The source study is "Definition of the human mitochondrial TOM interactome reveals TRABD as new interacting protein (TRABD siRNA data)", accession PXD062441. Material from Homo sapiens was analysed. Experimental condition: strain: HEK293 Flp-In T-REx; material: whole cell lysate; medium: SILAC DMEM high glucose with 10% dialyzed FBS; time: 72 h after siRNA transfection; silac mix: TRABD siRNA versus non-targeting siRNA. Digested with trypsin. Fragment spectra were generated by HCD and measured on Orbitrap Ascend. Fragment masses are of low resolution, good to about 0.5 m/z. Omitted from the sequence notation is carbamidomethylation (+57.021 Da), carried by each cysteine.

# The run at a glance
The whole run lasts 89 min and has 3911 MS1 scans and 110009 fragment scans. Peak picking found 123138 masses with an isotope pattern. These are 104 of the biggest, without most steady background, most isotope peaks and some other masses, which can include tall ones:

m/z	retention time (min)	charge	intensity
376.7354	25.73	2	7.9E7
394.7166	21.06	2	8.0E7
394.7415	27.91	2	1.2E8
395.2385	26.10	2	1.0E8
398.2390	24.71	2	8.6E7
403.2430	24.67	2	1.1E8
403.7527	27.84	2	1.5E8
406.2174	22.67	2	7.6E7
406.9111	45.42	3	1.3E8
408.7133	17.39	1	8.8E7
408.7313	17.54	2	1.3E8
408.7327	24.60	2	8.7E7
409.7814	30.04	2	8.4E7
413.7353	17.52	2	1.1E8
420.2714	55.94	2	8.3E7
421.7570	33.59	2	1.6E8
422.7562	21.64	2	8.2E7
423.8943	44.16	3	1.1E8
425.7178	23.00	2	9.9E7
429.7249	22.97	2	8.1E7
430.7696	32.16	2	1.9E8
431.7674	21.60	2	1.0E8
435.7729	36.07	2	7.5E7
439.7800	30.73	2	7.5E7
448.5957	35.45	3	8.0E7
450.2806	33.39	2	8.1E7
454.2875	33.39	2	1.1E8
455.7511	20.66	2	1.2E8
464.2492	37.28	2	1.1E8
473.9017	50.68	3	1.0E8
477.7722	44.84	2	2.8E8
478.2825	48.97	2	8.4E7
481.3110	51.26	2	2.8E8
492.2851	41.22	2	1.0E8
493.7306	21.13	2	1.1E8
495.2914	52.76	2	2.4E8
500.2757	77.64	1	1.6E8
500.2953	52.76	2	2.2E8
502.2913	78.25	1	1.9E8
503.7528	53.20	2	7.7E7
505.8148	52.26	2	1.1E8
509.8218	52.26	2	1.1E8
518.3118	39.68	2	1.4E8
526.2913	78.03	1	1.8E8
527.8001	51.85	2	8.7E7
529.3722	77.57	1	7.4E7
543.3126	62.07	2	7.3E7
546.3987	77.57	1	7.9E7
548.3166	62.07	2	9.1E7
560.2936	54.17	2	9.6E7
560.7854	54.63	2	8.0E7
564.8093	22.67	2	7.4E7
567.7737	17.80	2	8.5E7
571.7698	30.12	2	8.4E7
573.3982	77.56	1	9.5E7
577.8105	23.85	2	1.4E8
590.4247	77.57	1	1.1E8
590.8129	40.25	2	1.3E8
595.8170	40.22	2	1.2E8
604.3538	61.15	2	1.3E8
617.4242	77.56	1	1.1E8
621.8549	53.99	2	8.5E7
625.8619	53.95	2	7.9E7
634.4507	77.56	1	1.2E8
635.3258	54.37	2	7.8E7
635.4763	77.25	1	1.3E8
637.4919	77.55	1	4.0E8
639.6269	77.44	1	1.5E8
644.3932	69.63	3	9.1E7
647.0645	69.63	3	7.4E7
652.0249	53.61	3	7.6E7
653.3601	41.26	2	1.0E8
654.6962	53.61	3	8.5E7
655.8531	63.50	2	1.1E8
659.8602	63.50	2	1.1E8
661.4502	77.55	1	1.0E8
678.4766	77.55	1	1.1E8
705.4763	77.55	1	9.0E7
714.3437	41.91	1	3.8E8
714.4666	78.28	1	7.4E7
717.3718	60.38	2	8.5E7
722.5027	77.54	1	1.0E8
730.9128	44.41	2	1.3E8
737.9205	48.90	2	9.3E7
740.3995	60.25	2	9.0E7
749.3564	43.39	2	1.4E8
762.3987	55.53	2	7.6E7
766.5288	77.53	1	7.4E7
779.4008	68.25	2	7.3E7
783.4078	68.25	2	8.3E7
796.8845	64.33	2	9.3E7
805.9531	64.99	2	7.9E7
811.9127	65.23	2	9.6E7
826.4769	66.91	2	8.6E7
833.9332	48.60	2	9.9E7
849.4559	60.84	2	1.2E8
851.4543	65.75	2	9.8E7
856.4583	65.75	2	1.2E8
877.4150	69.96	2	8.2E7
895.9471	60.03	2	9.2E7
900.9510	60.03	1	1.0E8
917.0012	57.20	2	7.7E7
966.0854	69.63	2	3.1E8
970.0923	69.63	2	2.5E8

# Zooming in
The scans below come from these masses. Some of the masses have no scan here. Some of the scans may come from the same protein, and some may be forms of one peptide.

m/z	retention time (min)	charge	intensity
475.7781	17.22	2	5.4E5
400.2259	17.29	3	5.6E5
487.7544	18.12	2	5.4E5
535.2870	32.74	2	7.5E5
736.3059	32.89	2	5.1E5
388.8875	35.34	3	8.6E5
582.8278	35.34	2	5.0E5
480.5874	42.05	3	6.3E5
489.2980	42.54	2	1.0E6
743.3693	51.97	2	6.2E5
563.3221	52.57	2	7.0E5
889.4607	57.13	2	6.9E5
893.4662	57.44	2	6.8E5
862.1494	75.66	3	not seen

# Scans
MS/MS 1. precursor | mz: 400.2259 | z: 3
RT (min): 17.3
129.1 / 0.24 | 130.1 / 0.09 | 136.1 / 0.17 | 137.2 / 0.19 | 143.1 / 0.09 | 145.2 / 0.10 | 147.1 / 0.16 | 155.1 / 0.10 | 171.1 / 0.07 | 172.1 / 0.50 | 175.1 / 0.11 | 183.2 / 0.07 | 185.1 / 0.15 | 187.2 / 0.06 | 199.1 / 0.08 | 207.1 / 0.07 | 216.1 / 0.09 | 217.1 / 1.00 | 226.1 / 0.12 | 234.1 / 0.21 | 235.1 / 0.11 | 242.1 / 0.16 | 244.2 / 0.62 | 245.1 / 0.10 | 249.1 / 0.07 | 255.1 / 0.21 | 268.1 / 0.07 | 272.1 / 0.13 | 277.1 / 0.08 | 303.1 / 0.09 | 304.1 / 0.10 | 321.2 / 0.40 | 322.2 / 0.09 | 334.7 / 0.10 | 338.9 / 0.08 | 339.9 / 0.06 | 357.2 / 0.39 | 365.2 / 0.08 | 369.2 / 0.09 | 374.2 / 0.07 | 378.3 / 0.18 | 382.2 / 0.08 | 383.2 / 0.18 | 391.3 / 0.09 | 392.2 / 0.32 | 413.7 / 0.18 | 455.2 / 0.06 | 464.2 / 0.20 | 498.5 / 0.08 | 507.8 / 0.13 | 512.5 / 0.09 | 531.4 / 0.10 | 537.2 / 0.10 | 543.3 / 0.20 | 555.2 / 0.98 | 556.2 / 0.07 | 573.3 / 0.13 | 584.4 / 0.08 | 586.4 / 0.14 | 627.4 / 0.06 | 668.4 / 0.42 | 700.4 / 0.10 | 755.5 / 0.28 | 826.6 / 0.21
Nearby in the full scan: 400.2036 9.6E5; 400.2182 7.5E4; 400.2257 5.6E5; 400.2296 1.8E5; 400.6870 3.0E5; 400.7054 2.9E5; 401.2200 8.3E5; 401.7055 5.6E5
Putative peptide: LASVRREDPR
Match probability: 90%
Peak identities: 175.1 = y(1), 507.8 = y(8)^2, 543.3 = y(9)^2, 185.1 = b(2), 369.2 = y(3)-H2O, 244.2 = a(3), 272.1 = y(2) or b(3), 464.2 = y(7)^2 or b(8)^2

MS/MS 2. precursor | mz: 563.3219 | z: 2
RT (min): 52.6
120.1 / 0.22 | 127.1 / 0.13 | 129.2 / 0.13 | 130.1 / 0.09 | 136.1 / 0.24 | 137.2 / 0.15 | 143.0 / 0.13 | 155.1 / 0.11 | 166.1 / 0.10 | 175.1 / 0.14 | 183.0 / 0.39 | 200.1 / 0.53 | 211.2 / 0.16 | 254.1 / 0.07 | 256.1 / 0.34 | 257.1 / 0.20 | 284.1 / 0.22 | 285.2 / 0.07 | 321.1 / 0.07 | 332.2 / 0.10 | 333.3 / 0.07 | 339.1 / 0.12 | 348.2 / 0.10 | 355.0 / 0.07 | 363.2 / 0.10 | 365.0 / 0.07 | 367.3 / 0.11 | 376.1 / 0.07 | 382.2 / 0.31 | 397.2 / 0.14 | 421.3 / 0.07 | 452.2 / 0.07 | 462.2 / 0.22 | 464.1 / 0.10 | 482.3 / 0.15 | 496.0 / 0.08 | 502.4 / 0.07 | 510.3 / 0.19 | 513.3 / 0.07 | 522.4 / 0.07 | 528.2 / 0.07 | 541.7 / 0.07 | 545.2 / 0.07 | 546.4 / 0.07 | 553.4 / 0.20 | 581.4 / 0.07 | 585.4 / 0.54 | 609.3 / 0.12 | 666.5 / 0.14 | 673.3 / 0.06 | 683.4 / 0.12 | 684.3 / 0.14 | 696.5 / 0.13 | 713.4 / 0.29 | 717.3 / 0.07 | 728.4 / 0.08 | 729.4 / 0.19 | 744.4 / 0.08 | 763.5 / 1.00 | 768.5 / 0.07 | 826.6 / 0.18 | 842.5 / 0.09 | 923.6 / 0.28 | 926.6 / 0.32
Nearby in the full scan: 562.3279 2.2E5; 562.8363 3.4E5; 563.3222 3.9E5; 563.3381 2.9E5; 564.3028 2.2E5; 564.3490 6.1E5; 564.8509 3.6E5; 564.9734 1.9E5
Putative peptide: AQYPIADLVK[Label:13C(6)15N(2)]
Match probability: 99%
Peak identities: 155.1 = y(1), 254.1 = y(2), 367.3 = y(3), 482.3 = y(4), 553.4 = y(5), 666.5 = y(6), 763.5 = y(7), 382.2 = y(7)^2, 926.6 = y(8), 464.1 = y(8)^2, 200.1 = b(2), 363.2 = b(3), 183.0 = b(2)-NH3, 136.1 = imm(Y)

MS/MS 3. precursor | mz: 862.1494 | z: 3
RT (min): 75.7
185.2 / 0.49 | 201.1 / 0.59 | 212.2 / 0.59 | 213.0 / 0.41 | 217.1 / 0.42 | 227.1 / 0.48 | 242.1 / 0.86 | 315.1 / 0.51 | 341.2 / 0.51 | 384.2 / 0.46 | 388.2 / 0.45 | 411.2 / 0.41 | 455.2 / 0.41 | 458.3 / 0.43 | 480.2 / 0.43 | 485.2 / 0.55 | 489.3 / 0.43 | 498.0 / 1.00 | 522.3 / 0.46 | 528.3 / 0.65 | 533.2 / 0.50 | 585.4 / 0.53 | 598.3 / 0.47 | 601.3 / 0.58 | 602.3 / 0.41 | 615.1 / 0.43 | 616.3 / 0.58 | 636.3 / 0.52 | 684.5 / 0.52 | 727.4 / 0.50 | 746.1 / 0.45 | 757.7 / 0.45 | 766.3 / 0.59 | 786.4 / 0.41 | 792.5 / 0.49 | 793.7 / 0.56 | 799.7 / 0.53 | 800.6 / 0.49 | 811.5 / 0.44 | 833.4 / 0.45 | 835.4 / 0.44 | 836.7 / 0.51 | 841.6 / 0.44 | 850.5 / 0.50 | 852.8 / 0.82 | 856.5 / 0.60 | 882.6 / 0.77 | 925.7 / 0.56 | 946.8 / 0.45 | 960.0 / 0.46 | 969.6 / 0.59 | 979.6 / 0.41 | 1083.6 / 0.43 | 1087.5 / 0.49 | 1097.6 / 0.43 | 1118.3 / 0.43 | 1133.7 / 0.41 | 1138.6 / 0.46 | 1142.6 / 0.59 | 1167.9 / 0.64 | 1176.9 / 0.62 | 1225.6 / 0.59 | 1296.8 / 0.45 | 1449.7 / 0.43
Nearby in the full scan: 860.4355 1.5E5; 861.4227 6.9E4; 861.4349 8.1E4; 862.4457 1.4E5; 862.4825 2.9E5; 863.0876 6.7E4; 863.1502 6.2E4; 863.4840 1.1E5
Putative peptide: IQVLTDK[Label:13C(6)15N(2)]IDVLLQQIEELGSEGK[Label:13C(6)15N(2)]
Match probability: 99%
Peak identities: 212.2 = y(2), 485.2 = y(5), 598.3 = y(6), 727.4 = y(7), 969.6 = y(9), 1097.6 = y(10), 1225.6 = y(11), 833.4 = y(15)^2, 242.1 = b(2), 1133.7 = b(10), 341.2 = y(3) or b(3)

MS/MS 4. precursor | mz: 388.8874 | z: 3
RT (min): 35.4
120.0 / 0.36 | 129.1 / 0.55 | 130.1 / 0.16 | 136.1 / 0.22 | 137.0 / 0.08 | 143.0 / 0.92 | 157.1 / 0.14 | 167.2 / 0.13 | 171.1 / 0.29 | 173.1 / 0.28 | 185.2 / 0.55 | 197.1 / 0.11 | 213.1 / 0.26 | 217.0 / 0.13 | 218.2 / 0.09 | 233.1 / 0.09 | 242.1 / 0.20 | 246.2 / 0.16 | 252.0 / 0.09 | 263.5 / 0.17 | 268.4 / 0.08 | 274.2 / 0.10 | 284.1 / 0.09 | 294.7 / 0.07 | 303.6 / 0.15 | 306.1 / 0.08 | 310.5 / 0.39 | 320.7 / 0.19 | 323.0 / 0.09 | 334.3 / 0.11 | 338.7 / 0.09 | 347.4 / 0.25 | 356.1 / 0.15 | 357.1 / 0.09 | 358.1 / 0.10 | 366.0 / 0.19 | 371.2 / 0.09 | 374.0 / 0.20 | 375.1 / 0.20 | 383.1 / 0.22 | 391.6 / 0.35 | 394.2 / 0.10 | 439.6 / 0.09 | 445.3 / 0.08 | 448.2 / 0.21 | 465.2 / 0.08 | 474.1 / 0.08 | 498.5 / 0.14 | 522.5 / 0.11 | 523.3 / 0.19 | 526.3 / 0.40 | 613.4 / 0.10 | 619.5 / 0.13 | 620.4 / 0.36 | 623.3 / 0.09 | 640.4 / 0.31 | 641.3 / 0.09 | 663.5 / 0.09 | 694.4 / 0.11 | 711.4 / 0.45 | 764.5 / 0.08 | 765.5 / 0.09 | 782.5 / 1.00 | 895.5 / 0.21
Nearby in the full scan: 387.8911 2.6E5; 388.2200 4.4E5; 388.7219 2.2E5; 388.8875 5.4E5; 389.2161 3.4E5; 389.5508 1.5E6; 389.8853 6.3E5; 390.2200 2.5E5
Putative peptide: AVVLAANHFGR[Label:13C(6)15N(4)]
Match probability: 99%
Peak identities: 185.2 = y(1), 526.3 = y(4), 640.4 = y(5), 711.4 = y(6), 782.5 = y(7), 391.6 = y(7)^2, 895.5 = y(8), 448.2 = y(8)^2, 171.1 = b(2), 371.2 = y(3)-H2O, 694.4 = y(6)-NH3, 764.5 = y(7)-H2O, 143.0 = a(2), 120.0 = imm(F), 641.3 = y(5) iso1

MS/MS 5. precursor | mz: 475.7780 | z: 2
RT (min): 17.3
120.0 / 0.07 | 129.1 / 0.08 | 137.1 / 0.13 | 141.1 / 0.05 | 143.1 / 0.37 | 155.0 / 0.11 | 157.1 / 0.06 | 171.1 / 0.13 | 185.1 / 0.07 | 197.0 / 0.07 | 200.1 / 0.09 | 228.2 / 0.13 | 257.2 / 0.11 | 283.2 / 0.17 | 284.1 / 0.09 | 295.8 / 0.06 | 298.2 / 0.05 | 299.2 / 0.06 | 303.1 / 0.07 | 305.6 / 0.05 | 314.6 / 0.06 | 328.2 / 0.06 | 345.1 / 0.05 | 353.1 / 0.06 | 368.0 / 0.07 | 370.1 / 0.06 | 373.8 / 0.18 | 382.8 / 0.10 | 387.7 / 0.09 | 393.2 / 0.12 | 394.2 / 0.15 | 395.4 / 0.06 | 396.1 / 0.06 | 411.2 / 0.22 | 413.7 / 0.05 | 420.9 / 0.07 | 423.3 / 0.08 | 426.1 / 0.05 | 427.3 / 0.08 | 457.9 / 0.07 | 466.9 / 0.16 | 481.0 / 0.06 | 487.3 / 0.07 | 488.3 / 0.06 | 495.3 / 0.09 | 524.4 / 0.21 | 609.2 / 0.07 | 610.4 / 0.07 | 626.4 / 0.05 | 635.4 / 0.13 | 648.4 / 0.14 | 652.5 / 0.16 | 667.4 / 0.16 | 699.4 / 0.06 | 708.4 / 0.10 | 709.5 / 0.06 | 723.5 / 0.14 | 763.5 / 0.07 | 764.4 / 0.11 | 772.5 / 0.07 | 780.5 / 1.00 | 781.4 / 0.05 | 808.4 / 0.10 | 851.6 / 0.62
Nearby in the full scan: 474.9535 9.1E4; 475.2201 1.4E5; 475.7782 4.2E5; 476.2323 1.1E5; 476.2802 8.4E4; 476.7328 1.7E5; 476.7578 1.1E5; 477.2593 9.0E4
Putative peptide: VAGAQIQGAK[Label:13C(6)15N(2)]
Match probability: 99%
Peak identities: 155.0 = y(1), 283.2 = y(3), 411.2 = y(4), 524.4 = y(5), 652.5 = y(6), 723.5 = y(7), 780.5 = y(8), 851.6 = y(9), 171.1 = b(2), 228.2 = b(3), 299.2 = b(4), 427.3 = b(5), 137.1 = y(1)-H2O, 393.2 = y(4)-H2O, 394.2 = y(4)-NH3, 635.4 = y(6)-NH3, 763.5 = y(8)-NH3, 708.4 = b(8)-NH3, 143.1 = a(2), 200.1 = a(3), 466.9 = p-H2O^2, 781.4 = y(8) iso1

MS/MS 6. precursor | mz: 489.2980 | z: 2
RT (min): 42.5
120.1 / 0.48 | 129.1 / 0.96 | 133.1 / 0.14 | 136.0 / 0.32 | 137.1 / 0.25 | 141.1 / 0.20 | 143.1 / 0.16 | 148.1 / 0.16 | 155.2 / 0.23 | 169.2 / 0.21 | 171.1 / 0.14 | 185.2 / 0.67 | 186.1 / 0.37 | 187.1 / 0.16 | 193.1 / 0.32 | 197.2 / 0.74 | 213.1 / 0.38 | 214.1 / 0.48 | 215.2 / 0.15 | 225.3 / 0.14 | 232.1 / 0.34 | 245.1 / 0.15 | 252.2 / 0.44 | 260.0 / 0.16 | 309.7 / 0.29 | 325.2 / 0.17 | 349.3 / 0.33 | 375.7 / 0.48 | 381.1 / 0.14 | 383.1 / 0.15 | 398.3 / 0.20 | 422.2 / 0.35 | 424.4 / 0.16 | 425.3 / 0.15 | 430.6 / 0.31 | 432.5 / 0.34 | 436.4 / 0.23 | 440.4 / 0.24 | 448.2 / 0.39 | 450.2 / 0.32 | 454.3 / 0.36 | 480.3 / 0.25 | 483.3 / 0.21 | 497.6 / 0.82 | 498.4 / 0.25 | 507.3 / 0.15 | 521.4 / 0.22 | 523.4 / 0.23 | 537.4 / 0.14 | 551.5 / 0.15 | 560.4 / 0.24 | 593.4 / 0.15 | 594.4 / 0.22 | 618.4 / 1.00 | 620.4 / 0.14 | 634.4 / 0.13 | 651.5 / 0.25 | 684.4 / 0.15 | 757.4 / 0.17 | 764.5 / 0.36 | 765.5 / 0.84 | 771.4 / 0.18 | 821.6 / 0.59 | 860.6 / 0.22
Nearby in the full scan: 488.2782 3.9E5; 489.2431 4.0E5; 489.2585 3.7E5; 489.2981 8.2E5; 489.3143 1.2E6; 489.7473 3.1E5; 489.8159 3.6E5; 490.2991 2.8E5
Putative peptide: VIFPAPTPK[Label:13C(6)15N(2)]
Match probability: 99%
Peak identities: 155.2 = y(1), 252.2 = y(2), 450.2 = y(4), 521.4 = y(5), 618.4 = y(6), 309.7 = y(6)^2, 765.5 = y(7), 213.1 = b(2), 185.2 = a(2), 480.3 = p-H2O^2, 120.1 = imm(F)

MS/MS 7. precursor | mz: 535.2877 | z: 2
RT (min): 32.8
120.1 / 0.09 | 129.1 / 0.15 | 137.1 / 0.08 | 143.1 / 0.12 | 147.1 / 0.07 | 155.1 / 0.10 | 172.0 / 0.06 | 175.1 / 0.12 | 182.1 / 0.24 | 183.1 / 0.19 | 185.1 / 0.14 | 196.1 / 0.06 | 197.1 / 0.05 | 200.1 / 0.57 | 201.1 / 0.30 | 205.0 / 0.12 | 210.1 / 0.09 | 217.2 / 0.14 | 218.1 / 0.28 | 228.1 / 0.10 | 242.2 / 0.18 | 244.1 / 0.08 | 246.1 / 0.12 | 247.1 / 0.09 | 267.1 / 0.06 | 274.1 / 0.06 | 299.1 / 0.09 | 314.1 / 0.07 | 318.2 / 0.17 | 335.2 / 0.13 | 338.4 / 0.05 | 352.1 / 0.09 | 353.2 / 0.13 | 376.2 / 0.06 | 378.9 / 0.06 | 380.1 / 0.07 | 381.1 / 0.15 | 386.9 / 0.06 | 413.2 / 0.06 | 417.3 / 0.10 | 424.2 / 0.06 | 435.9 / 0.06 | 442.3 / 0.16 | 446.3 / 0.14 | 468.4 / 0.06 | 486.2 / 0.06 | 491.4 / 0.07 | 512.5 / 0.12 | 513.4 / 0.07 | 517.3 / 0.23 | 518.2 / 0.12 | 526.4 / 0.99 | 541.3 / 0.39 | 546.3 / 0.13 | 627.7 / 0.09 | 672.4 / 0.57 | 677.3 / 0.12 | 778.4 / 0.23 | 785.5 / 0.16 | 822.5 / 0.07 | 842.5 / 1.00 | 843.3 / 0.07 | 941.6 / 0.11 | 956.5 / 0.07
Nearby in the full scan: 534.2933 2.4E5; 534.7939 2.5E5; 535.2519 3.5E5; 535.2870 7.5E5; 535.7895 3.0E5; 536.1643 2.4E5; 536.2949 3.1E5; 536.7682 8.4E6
Putative peptide: QVGLMVQER[Label:13C(6)15N(4)]
Match probability: 99%
Peak identities: 185.1 = y(1), 314.1 = y(2), 442.3 = y(3), 541.3 = y(4), 672.4 = y(5), 785.5 = y(6), 842.5 = y(7), 941.6 = y(8), 228.1 = b(2), 424.2 = y(3)-H2O, 210.1 = b(2)-H2O, 267.1 = b(3)-H2O, 200.1 = a(2), 526.4 = p-H2O^2, 843.3 = y(7) iso1

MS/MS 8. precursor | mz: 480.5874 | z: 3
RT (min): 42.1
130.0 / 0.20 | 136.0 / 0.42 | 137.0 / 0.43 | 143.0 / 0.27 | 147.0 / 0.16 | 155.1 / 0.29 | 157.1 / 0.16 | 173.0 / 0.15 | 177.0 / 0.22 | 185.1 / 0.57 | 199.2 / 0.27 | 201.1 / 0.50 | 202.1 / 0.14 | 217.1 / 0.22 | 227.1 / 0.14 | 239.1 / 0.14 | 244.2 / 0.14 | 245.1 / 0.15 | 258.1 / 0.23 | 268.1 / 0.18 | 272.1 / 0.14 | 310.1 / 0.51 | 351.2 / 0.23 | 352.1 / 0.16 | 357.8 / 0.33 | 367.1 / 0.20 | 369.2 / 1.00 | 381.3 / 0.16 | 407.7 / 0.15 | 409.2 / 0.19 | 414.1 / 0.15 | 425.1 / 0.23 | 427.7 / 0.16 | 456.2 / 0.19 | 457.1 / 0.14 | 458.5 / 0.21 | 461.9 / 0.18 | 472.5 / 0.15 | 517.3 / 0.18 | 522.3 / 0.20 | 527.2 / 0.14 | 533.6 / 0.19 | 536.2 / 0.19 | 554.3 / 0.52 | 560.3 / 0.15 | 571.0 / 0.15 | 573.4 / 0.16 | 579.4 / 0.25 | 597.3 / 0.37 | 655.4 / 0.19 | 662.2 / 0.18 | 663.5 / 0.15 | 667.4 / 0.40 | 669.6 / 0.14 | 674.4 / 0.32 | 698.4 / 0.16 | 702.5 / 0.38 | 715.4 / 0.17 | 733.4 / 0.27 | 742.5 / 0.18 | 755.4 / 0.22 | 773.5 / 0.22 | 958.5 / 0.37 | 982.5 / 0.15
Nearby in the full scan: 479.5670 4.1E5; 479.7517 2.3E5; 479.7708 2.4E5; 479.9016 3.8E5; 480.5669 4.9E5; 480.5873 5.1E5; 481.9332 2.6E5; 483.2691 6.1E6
Putative peptide: GITHIGYTDLPSR[Label:13C(6)15N(4)]
Match probability: 99%
Peak identities: 185.1 = y(1), 369.2 = y(3), 597.3 = y(5), 698.4 = y(6), 409.2 = b(4), 522.3 = b(5), 579.4 = b(6), 742.5 = b(7), 958.5 = b(9), 351.2 = y(3)-H2O, 527.2 = b(10)-H2O^2, 244.2 = a(3), 381.3 = a(4), 272.1 = y(2) or b(3), 136.0 = imm(Y)

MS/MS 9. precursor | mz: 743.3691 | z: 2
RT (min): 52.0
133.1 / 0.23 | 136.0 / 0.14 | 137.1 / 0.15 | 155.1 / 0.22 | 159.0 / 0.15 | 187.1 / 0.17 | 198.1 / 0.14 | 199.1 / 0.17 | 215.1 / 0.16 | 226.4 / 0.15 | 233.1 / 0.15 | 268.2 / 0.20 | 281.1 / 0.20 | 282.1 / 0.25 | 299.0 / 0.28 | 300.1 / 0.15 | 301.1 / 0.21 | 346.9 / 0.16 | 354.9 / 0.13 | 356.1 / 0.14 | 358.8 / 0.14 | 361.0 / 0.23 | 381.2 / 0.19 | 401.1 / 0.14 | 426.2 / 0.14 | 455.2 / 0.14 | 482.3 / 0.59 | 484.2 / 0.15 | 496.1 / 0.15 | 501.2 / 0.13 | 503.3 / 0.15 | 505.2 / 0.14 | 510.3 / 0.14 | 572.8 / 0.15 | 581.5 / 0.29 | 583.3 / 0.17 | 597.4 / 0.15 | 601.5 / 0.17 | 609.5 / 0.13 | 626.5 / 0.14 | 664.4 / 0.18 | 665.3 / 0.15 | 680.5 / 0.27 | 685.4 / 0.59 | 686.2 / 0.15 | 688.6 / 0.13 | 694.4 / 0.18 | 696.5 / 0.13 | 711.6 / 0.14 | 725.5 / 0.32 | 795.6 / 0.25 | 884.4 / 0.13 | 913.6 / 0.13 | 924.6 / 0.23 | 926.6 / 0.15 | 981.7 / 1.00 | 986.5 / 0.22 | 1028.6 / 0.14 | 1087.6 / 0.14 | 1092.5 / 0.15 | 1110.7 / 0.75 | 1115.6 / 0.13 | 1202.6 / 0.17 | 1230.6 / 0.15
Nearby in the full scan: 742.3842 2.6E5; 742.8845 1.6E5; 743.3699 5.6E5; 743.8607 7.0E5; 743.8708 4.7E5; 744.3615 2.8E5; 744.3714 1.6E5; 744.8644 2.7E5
Putative peptide: ASGCEGEDVVTLLK[Label:13C(6)15N(2)]
Match probability: 99%
Peak identities: 155.1 = y(1), 268.2 = y(2), 381.2 = y(3), 482.3 = y(4), 581.5 = y(5), 680.5 = y(6), 795.6 = y(7), 924.6 = y(8), 981.7 = y(9), 1110.7 = y(10), 664.4 = y(12)^2, 159.0 = b(2), 505.2 = b(5), 137.1 = y(1)-H2O, 198.1 = b(3)-H2O, 1087.6 = b(11)-H2O

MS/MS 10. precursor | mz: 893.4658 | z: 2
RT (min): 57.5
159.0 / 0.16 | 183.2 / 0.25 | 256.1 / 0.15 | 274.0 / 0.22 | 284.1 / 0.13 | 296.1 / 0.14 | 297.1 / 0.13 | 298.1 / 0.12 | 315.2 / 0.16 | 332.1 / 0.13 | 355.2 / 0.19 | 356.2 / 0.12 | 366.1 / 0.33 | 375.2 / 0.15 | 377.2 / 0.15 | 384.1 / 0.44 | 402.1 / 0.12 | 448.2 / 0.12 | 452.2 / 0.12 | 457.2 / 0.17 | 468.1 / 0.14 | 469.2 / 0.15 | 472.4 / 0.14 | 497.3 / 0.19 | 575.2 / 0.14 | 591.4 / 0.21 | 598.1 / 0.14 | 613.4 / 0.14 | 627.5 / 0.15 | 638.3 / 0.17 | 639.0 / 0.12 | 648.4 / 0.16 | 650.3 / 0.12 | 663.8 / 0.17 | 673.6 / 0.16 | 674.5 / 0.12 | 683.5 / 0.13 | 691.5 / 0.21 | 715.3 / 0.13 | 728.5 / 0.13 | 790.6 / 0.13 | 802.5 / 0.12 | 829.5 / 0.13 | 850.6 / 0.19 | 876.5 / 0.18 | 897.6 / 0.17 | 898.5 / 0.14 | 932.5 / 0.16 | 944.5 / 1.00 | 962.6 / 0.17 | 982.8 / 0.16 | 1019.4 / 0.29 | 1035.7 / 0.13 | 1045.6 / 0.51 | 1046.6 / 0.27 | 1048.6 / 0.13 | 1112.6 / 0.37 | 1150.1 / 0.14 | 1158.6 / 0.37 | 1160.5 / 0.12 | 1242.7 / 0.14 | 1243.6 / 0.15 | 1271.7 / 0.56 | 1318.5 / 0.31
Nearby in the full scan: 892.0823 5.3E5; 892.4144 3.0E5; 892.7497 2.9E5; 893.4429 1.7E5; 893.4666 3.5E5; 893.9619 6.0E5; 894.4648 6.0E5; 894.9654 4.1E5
Putative peptide: EANSIIITPGYGLCAAK[Label:13C(6)15N(2)]
Match probability: 99%
Peak identities: 457.2 = y(4), 627.5 = y(6), 790.6 = y(7), 944.5 = y(9), 1045.6 = y(10), 1158.6 = y(11), 1271.7 = y(12), 315.2 = b(3), 402.1 = b(4), 384.1 = b(4)-H2O, 497.3 = b(5)-H2O, 1046.6 = y(10) iso1

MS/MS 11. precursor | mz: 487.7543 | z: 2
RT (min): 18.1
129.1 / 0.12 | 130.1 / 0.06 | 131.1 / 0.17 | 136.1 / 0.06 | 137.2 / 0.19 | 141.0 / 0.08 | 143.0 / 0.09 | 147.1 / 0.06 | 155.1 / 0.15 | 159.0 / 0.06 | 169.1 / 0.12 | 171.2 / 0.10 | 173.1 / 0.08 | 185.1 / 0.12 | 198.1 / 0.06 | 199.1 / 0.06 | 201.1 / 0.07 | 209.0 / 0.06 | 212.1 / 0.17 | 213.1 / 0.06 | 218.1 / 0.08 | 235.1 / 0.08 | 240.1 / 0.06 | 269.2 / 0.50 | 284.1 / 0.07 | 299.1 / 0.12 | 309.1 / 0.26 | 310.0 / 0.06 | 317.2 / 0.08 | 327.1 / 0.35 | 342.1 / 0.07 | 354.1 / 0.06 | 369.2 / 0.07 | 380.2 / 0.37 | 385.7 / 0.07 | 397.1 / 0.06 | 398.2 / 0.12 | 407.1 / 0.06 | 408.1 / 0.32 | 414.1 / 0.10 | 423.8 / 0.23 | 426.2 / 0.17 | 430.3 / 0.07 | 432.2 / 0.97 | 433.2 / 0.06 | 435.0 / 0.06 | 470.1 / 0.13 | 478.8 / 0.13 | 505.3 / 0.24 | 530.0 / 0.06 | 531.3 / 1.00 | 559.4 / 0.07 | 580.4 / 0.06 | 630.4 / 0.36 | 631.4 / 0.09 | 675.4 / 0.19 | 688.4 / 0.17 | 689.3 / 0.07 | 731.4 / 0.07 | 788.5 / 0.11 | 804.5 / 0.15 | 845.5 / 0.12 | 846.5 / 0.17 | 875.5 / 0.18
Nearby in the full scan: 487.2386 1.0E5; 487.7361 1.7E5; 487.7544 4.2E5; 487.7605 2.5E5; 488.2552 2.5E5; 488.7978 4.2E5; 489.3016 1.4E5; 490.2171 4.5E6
Putative peptide: EGGTVVYGGK[Label:13C(6)15N(2)]
Match probability: 99%
Peak identities: 155.1 = y(1), 212.1 = y(2), 269.2 = y(3), 432.2 = y(4), 531.3 = y(5), 630.4 = y(6), 731.4 = y(7), 788.5 = y(8), 845.5 = y(9), 137.2 = y(1)-H2O, 169.1 = b(2)-H2O, 327.1 = b(4)-H2O, 426.2 = b(5)-H2O, 688.4 = b(7)-H2O, 159.0 = a(2), 317.2 = a(4), 478.8 = p-H2O^2, 136.1 = imm(Y), 433.2 = y(4) iso1, 631.4 = y(6) iso1, 689.3 = b(7)-H2O iso1

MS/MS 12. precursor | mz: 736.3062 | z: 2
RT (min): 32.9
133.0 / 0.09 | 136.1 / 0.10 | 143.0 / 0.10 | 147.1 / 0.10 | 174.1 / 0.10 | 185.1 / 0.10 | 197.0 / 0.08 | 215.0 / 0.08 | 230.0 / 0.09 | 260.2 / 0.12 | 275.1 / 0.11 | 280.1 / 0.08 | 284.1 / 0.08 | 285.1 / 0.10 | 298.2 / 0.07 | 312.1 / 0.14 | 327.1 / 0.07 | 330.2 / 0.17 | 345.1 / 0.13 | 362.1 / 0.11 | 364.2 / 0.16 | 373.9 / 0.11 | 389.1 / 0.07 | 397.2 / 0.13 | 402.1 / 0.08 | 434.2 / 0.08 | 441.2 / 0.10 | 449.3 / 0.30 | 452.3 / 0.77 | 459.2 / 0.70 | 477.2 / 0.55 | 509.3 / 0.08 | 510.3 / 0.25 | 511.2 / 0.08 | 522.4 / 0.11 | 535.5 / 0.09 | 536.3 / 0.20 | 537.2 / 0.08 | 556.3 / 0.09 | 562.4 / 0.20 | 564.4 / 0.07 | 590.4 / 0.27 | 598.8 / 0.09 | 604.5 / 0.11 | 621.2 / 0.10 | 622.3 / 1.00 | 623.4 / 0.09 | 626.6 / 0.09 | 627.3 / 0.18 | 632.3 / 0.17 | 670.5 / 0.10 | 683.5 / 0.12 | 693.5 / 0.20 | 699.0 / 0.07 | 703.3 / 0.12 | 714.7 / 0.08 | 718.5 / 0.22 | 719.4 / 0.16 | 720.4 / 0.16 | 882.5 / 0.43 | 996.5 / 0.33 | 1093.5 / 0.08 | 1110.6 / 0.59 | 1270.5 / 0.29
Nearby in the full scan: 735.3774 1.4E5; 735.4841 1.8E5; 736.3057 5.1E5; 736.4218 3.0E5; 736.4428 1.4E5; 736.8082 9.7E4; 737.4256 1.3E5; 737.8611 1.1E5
Putative peptide: NSCNNFIYGGCR[Label:13C(6)15N(4)]
Match probability: 99%
Peak identities: 402.1 = y(3), 459.2 = y(4), 622.3 = y(5), 882.5 = y(7), 996.5 = y(8), 1110.6 = y(9), 1270.5 = y(10), 362.1 = b(3), 590.4 = b(5), 327.1 = y(2)-H2O, 441.2 = y(4)-H2O, 1093.5 = y(9)-NH3, 185.1 = b(2)-NH3, 174.1 = a(2), 345.1 = b(3)-NH3 or y(2), 136.1 = imm(Y), 623.4 = y(5) iso1

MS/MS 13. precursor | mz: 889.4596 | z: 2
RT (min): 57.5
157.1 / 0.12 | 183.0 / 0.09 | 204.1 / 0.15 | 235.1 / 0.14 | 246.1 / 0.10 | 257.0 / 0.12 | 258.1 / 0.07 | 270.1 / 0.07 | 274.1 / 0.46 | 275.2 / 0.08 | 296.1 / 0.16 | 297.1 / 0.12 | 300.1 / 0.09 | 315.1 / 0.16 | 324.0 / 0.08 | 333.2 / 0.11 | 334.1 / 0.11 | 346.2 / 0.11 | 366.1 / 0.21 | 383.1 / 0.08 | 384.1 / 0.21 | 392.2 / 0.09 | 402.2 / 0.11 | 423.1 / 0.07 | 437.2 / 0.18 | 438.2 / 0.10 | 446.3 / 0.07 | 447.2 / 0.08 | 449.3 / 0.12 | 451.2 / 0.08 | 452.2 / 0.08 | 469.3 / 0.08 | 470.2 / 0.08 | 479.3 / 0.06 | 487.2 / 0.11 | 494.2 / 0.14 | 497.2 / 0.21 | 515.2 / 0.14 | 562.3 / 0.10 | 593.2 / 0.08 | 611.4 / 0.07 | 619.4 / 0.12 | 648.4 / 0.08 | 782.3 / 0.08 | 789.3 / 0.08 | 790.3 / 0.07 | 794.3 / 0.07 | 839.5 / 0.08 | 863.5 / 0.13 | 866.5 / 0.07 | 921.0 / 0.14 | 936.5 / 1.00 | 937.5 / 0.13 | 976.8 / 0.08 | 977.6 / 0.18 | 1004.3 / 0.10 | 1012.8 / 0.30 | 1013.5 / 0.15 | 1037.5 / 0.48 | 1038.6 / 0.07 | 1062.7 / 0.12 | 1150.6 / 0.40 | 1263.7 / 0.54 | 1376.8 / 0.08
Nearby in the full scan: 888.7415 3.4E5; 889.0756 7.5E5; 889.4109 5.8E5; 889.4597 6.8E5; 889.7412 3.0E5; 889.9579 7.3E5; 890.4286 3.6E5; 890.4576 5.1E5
Relative to scan 10, the neutral mass is about 8.01 Da lighter. Recurring here: that scan's b(3) and b(4). Shifted by that mass: scan 10's y(4) to 449.3, y(6) to 619.4, y(7) to 782.3, y(9) to 936.5, y(10) to 1037.5.
Putative peptide: EANSIIITPGYGLCAAK
Match probability: 99%
Peak identities: 449.3 = y(4), 562.3 = y(5), 619.4 = y(6), 782.3 = y(7), 839.5 = y(8), 936.5 = y(9), 1037.5 = y(10), 1150.6 = y(11), 1263.7 = y(12), 1376.8 = y(13), 789.3 = y(15)^2, 315.1 = b(3), 402.2 = b(4), 515.2 = b(5), 183.0 = b(2)-H2O, 384.1 = b(4)-H2O, 497.2 = b(5)-H2O, 611.4 = b(6)-NH3, 487.2 = a(5), 937.5 = y(9) iso1, 1038.6 = y(10) iso1

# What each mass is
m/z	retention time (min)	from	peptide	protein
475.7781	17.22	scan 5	VAGAQIQGAK[Label:13C(6)15N(2)]	NNT
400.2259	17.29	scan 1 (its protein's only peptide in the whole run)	LASVRREDPR	EML2 (or a close relative) (rests on one peptide)
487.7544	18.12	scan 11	EGGTVVYGGK[Label:13C(6)15N(2)]	ALDH7A1
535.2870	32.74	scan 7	QVGLMVQER[Label:13C(6)15N(4)]	ALDH7A1
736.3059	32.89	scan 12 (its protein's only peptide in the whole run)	NSCNNFIYGGCR[Label:13C(6)15N(4)]	SPINT2 (rests on one peptide)
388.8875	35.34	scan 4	AVVLAANHFGR[Label:13C(6)15N(4)]	NNT
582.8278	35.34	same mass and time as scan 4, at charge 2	AVVLAANHFGR[Label:13C(6)15N(4)]	NNT
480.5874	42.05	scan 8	GITHIGYTDLPSR[Label:13C(6)15N(4)]	NNT
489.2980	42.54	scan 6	VIFPAPTPK[Label:13C(6)15N(2)]	NNT
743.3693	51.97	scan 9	ASGCEGEDVVTLLK[Label:13C(6)15N(2)]	HK2
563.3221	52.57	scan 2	AQYPIADLVK[Label:13C(6)15N(2)]	NNT
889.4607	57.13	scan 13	EANSIIITPGYGLCAAK	NNT
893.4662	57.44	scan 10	EANSIIITPGYGLCAAK[Label:13C(6)15N(2)]	NNT
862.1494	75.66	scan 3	IQVLTDK[Label:13C(6)15N(2)]IDVLLQQIEELGSEGK[Label:13C(6)15N(2)]	LUC7L3

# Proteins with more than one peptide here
- Scans 2, 4, 5, 6, 8, 10 and 13: 6 peptides of NAD(P) transhydrogenase, mitochondrial (NNT, Q13423). These scans cover residues 108-117, 203-213, 367-379, 434-442 and 923-949 of its 1086 residues.
- Scans 7 and 11: 2 peptides of Alpha-aminoadipic semialdehyde dehydrogenase (ALDH7A1, P49419). These scans cover residues 281-289 and 391-400 of its 539 residues.